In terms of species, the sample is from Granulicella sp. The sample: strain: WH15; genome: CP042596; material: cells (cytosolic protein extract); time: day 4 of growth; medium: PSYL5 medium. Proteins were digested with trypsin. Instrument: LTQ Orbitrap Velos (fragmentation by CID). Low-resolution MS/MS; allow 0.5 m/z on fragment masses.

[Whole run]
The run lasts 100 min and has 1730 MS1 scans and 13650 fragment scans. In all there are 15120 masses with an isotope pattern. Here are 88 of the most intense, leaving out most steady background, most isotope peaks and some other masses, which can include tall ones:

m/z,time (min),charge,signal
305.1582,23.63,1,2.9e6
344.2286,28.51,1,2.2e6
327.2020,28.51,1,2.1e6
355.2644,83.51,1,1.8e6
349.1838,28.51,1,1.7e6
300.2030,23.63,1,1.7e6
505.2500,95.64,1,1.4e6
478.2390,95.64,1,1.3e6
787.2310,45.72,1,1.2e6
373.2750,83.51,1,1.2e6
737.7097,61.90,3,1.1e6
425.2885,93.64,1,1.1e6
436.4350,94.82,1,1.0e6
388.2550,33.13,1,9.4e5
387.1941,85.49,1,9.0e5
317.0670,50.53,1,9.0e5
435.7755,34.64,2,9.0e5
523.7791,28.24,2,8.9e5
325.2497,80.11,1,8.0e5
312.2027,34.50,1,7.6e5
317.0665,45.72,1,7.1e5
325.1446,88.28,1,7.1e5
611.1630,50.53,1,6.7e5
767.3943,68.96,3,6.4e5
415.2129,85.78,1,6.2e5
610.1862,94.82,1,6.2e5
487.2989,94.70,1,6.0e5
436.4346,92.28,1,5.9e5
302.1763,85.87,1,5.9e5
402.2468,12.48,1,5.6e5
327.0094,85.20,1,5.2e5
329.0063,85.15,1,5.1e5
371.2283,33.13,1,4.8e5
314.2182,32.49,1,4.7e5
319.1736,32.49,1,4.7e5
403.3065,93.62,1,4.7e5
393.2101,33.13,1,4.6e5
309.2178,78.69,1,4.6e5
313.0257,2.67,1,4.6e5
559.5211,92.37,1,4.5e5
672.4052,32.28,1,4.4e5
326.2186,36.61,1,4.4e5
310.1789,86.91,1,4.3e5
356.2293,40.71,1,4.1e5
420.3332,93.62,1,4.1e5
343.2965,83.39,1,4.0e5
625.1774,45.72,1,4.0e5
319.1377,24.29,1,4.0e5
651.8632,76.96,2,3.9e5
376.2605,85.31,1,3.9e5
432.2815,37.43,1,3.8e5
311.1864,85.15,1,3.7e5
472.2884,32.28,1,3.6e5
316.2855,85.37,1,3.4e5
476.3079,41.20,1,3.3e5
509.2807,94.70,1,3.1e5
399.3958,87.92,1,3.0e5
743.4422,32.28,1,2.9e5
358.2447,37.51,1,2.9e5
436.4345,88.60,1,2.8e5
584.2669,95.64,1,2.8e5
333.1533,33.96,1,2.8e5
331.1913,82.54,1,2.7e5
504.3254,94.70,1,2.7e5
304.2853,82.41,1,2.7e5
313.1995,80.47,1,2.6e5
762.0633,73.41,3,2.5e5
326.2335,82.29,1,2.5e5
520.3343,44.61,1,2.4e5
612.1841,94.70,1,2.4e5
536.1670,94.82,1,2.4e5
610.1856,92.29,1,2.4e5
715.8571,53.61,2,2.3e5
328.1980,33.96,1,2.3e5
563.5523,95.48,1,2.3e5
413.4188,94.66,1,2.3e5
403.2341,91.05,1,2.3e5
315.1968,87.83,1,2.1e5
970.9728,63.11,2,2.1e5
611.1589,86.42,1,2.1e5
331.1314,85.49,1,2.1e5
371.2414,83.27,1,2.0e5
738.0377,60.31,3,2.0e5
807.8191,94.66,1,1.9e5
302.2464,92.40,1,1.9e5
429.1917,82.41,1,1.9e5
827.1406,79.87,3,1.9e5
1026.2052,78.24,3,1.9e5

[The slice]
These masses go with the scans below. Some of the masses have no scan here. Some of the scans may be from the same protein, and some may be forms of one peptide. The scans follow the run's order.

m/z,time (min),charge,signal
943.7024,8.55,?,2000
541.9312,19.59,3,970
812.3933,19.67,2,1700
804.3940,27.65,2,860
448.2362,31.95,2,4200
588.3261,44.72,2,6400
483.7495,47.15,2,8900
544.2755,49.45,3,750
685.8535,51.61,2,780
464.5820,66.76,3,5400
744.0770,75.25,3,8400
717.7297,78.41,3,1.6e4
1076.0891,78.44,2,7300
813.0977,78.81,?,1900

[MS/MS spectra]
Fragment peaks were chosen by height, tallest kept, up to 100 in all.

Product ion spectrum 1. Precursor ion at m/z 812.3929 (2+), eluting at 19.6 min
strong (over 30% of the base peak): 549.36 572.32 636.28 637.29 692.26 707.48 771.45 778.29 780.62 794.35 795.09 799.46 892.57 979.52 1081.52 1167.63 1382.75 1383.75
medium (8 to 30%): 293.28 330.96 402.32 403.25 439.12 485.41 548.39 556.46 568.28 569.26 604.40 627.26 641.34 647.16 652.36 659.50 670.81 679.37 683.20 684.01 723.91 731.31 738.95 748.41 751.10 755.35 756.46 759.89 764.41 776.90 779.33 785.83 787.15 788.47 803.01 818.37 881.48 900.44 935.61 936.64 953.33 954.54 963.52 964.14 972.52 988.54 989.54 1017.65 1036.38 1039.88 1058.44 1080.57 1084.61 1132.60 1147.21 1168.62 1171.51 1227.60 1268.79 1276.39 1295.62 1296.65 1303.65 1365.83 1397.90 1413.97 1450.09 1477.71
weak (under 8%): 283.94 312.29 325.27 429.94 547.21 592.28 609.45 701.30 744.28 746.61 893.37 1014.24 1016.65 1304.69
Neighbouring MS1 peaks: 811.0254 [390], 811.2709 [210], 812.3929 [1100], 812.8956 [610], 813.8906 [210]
Peak labels: 312.29 b3-NH3 | 402.32 y3 | 549.36 y4 | 636.28 y5 | 637.29 y5 13C | 692.26 y13(2+) | 707.48 y6 | 778.29 y7 | 779.33 y7 13C | 892.57 y8 | 893.37 y8 13C | 900.44 b9-NH3 | 979.52 y9 | 988.54 b10 | 1080.57 y10 | 1167.63 y11 | 1168.62 y11 13C | 1295.62 y12 | 1296.65 y12 13C | 1303.65 b13-H2O | 1382.75 y13 | 1383.75 y13 13C
Interpretation: LQSQSTSNAASM[+15.9949]VQR 99%

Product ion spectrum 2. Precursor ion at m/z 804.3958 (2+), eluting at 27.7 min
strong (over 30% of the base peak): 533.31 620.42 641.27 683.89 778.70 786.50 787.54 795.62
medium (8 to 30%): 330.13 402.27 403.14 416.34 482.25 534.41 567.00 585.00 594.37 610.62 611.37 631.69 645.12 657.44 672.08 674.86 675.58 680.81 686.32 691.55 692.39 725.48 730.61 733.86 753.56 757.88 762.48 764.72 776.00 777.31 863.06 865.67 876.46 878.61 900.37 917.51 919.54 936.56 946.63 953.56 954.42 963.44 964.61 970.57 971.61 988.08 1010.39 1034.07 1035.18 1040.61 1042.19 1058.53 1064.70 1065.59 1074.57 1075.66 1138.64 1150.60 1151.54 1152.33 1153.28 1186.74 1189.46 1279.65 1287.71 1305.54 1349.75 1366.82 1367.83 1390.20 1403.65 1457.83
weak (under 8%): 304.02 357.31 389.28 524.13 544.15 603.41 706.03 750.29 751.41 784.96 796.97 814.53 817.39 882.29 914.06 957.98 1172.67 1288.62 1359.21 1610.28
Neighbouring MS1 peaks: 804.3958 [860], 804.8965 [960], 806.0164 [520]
Against scan 1, the neutral mass is about 15.99 Da lighter. The peaks in common include scan 1's y3. Shifted by that mass: that scan's y4 to 533.31, y5 to 620.42, y6 to 691.55, y7 to 762.48, y8 to 876.46.
Peak labels: 402.27 y3 | 533.31 y4 | 544.15 b5 | 603.41 y5-NH3 | 620.42 y5 | 683.89 y13(2+) | 691.55 y6 | 762.48 y7 | 795.62 parent-H2O(2+) | 876.46 y8 | 917.51 b9 | 963.44 y9 | 970.57 b10-H2O | 971.61 b10-NH3 | 1058.53 b11-NH3 | 1064.70 y10 | 1075.66 b11 | 1151.54 y11 | 1279.65 y12 | 1287.71 b13-H2O | 1305.54 b13 | 1366.82 y13 | 1367.83 y13 13C
Interpretation: LQSQSTSNAASMVQR 99%

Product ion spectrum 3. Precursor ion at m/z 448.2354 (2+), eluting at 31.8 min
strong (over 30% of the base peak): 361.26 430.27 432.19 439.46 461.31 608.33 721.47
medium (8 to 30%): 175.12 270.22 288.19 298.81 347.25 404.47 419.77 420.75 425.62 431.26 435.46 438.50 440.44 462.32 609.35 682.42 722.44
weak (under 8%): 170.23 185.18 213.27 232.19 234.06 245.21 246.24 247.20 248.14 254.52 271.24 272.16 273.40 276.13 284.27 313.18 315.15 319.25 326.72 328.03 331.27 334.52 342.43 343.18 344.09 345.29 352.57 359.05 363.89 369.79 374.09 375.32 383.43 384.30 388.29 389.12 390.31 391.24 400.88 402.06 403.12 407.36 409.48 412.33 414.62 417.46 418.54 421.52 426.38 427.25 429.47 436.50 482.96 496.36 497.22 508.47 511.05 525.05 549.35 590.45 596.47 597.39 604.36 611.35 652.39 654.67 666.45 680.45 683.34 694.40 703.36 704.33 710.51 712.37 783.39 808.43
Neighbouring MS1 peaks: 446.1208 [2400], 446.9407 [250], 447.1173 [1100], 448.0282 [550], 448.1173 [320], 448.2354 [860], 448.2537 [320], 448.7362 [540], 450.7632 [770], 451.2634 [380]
Peak labels: 175.12 b2 or y1 | 246.24 y2 | 270.22 b3-H2O | 288.19 b3 | 347.25 y3 | 361.26 y6(2+) | 439.46 parent-H2O(2+) | 461.31 y4 | 462.32 y4 13C | 549.35 b5 | 608.33 y5 | 609.35 y5 13C | 721.47 y6 | 808.43 y7
Interpretation: SSLFNTAR 99%

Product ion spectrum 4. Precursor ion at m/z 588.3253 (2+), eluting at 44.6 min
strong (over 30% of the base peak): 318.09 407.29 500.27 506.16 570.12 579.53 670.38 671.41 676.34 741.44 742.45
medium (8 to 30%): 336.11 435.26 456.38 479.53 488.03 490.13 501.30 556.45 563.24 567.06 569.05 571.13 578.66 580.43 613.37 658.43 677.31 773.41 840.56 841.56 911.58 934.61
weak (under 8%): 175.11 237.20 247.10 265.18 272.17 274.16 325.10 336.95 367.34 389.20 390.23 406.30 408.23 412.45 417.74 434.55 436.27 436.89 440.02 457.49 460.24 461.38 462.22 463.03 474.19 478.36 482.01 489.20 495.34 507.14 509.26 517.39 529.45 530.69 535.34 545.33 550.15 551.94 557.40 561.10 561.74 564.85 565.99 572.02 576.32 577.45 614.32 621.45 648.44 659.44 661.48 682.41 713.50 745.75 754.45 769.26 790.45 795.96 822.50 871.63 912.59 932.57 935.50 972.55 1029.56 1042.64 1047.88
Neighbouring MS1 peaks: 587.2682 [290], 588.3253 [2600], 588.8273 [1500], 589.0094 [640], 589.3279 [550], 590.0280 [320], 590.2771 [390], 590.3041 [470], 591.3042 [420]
Peak labels: 175.11 y1 | 237.20 a2 | 247.10 b2-H2O | 265.18 b2 | 274.16 y2 | 318.09 b3-H2O | 336.11 b3 | 435.26 b4 | 436.27 b4 13C | 456.38 y9(2+) | 500.27 y4 | 501.30 y4 13C | 506.16 b5 | 507.14 b5 13C | 545.33 b6-H2O | 563.24 b6 | 579.53 parent-H2O(2+) | 613.37 y5 | 614.32 y5 13C | 658.43 b7-H2O | 670.38 y6 | 671.41 y6 13C | 676.34 b7 | 677.31 b7 13C | 741.44 y7 | 742.45 y7 13C | 773.41 b8 | 822.50 y8-H2O | 840.56 y8 | 841.56 y8 13C | 911.58 y9 | 912.59 y9 13C
Interpretation: YTAVAGIPEVR 99%

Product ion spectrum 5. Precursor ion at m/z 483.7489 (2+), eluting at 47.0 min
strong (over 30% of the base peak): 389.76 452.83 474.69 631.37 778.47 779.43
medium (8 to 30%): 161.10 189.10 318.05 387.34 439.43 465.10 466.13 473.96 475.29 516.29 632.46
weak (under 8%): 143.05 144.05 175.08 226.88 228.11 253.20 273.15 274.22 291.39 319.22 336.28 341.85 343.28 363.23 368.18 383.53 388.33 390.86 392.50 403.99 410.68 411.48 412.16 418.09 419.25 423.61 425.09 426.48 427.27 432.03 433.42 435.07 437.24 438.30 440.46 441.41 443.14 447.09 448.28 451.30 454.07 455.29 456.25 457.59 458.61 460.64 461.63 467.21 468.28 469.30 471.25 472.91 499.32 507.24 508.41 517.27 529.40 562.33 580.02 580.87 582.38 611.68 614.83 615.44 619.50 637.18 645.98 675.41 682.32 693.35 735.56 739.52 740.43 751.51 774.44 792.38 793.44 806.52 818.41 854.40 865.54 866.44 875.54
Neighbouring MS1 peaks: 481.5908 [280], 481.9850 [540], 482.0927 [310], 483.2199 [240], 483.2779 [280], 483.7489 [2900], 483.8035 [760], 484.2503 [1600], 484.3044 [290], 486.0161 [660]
Peak labels: 161.10 a2 | 175.08 y1 | 189.10 b2 | 274.22 y2 | 318.05 b3-H2O | 387.34 y3 | 388.33 y3 13C | 389.76 y6(2+) | 451.30 b4 | 474.69 parent-H2O(2+) | 516.29 y4 | 517.27 y4 13C | 631.37 y5 | 632.46 y5 13C | 675.41 b6-H2O | 693.35 b6 | 774.44 b7-H2O | 778.47 y6 | 779.43 y6 13C | 792.38 b7 | 793.44 b7 13C | 865.54 y7 | 866.44 y7 13C
Interpretation: TSFDELVR 99%

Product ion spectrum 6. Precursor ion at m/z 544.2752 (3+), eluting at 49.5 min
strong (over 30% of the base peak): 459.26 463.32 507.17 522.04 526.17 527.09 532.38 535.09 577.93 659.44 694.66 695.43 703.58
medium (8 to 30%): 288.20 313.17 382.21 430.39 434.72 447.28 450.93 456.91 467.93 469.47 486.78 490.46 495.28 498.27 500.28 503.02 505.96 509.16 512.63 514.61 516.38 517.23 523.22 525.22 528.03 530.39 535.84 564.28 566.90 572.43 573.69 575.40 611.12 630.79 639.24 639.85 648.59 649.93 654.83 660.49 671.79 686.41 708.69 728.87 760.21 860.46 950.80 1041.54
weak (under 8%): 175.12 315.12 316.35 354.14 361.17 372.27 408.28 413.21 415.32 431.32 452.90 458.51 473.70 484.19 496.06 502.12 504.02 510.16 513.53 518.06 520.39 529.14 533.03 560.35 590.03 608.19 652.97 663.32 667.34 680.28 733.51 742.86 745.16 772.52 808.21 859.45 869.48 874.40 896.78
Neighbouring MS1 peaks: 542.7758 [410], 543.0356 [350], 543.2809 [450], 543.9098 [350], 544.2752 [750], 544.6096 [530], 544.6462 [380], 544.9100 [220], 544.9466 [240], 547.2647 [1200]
Peak labels: 354.14 b3-H2O | 372.27 b3 | 430.39 b8(2+) | 459.26 y4 | 486.78 b9(2+) | 530.39 b10(2+) | 572.43 y5 | 577.93 b11-H2O(2+) | 630.79 y12(2+) | 659.44 y6 | 660.49 y6 13C | 742.86 b14(2+) | 772.52 y7 | 859.45 b8
Interpretation: AYHDADADLSLIQAK 95%

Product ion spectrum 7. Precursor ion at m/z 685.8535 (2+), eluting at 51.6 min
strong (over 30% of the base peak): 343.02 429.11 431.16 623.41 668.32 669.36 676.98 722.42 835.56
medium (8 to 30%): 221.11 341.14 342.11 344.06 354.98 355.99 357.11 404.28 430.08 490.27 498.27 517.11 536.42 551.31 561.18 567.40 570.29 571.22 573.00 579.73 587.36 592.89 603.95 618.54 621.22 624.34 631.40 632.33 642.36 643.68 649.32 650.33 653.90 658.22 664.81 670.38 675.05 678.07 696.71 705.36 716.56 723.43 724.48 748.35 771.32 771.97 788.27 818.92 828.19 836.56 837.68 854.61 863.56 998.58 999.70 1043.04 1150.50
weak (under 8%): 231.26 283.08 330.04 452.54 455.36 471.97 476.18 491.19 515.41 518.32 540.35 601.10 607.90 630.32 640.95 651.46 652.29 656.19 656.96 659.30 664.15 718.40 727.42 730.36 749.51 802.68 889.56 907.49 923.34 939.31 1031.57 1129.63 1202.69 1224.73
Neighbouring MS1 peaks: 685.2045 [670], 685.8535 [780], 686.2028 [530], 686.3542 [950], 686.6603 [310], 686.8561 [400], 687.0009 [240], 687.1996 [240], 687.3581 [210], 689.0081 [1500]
Peak labels: 536.42 b5 | 623.41 y6 | 624.34 y6 13C | 631.40 b6-H2O | 649.32 b6 | 676.98 parent-H2O(2+) | 705.36 y7-NH3 | 722.42 y7 | 723.43 y7 13C | 730.36 b7-H2O | 748.35 b7 | 749.51 b7 13C | 835.56 y8 | 836.56 y8 13C | 998.58 y9 | 999.70 y9 13C | 1150.50 b11-NH3 | 1224.73 b12
Interpretation: LGDSYIVGNTFGK 99%

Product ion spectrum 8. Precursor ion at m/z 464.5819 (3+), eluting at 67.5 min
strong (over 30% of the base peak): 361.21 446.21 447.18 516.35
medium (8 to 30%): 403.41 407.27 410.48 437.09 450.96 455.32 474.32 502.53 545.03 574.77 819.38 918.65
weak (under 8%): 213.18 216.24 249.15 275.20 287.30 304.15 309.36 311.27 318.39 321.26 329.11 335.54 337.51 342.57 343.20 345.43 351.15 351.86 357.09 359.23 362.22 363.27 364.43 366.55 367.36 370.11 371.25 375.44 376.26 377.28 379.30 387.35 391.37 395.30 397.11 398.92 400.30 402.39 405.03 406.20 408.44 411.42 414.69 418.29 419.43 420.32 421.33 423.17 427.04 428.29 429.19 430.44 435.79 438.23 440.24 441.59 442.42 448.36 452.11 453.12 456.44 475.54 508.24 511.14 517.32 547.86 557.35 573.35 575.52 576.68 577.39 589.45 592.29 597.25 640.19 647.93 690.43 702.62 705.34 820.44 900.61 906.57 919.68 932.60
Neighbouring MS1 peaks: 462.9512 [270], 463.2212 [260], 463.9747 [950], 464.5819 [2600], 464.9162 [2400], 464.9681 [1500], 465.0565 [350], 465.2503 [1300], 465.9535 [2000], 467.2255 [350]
Peak labels: no ion series assigned
Interpretation: none found

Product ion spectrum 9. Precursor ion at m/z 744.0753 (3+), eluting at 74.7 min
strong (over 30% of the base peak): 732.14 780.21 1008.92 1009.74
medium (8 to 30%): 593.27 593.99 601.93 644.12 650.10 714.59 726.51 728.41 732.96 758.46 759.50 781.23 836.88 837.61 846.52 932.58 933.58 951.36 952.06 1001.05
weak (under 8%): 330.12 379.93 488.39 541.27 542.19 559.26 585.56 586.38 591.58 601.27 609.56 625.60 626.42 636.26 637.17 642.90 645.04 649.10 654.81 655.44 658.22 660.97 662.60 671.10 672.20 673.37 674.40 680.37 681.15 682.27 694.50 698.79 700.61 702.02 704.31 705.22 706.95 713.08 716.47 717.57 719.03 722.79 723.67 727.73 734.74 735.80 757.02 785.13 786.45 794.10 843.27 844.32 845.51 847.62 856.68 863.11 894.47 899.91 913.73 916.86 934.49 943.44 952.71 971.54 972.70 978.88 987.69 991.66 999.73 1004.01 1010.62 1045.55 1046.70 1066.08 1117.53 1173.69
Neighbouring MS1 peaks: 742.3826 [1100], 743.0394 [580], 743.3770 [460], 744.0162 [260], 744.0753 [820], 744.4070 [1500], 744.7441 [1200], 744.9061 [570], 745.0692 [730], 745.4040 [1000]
Peak labels: no ion series assigned
Interpretation: no peptide assigned

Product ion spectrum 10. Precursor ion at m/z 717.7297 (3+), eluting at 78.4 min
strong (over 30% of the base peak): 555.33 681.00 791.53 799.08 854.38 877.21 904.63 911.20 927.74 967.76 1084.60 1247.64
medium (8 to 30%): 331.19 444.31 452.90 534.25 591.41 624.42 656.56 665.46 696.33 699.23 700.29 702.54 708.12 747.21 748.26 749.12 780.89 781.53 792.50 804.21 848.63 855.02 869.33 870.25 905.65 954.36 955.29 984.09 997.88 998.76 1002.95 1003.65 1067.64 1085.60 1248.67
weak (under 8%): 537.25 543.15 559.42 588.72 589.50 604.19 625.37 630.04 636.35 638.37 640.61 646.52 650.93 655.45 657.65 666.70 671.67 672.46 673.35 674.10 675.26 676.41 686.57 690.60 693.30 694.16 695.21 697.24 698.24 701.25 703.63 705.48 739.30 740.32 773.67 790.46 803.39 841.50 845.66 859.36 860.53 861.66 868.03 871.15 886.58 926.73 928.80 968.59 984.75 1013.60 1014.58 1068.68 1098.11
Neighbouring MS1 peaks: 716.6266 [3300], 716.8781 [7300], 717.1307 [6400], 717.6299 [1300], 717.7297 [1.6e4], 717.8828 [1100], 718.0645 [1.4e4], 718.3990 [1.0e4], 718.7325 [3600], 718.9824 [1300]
Peak labels: 331.19 y3 | 444.31 y4 | 452.90 y8(2+) | 555.33 b6 | 591.41 y5 | 624.42 b13(2+) | 638.37 b7-H2O | 681.00 b14(2+) | 702.54 y6-H2O | 780.89 b16(2+) | 791.53 y7 | 792.50 y7 13C | 799.08 y15(2+) | 841.50 b9 | 848.63 y16(2+) | 854.38 b17(2+) | 877.21 y17(2+) | 886.58 y8-H2O | 904.63 y8 | 905.65 y8 13C | 911.20 b18(2+) | 927.74 y18(2+) | 967.76 b19(2+) | 984.09 y19(2+) | 1002.95 b20(2+) | 1013.60 b11 | 1067.64 y9 | 1068.68 y9 13C | 1084.60 b12 | 1085.60 b12 13C | 1247.64 b13 | 1248.67 b13 13C
Interpretation: ALITGVTGQDGAYLAEFLLAK 99%

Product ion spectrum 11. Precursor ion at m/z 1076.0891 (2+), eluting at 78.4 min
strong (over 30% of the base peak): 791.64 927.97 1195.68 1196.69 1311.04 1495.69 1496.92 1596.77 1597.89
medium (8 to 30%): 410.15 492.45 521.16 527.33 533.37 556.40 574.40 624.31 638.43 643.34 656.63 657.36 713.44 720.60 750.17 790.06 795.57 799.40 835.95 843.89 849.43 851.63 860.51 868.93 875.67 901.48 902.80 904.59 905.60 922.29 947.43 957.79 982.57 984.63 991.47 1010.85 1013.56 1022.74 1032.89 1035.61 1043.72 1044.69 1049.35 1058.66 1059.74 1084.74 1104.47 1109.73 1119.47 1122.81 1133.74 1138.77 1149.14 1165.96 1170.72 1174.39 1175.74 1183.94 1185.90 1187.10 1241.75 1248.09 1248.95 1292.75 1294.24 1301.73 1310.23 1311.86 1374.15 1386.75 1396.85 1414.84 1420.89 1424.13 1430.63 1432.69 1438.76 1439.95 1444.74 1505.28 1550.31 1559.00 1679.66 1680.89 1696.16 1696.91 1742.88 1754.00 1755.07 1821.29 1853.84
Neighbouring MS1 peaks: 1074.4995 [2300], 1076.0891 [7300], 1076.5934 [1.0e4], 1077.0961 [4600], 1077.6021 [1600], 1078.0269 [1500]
Same neutral mass as scan 10, at another charge and at about the same time. The peaks in common include scan 10's b11, b12, y7, y8 and y18(2+).
Peak labels: 527.33 a6 | 574.40 y5-NH3 | 638.43 b7-H2O | 713.44 b8 | 720.60 y6 | 791.64 y7 | 904.59 y8 | 927.97 y18(2+) | 1013.56 b11 | 1084.74 b12 | 1138.77 y10 | 1195.68 y11 | 1196.69 y11 13C | 1311.04 y12 | 1311.86 y12 13C | 1438.76 y13 | 1439.95 y13 13C | 1495.69 y14 | 1596.77 y15 | 1853.84 y18
Interpretation: ALITGVTGQDGAYLAEFLLAK 99%

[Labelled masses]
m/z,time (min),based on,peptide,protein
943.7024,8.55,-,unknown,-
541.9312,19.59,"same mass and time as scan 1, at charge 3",LQSQSTSNAASM[+15.9949]VQR,Aminotransferase (A0A7W7ZA84)
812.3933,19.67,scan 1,LQSQSTSNAASM[+15.9949]VQR,Aminotransferase (A0A7W7ZA84)
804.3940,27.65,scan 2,LQSQSTSNAASMVQR,Aminotransferase (A0A7W7ZA84)
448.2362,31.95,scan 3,SSLFNTAR,gmd
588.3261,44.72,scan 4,YTAVAGIPEVR,Aminotransferase (A0A7W7ZA84)
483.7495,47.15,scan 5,TSFDELVR,gmd
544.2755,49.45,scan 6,AYHDADADLSLIQAK,ilvC
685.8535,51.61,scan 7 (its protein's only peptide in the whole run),LGDSYIVGNTFGK,infB (rests on one peptide)
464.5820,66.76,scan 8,unknown,-
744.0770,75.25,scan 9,unknown,-
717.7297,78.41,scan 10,ALITGVTGQDGAYLAEFLLAK,gmd
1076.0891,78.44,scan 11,ALITGVTGQDGAYLAEFLLAK,gmd
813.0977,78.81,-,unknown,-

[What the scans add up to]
- Scans 1, 2 and 4: 2 peptides of Aminotransferase (HDF16_000588, A0A7W7ZA84, Granulicella aggregans). These scans cover residues 70-80 and 267-281 of its 398 residues.
- Scans 3, 5, 10 and 11: 3 peptides of GDP-mannose 4,6-dehydratase (gmd, A0A7W7ZAH1, Granulicella aggregans). These scans cover residues 4-24, 35-42 and 325-332 of its 361 residues.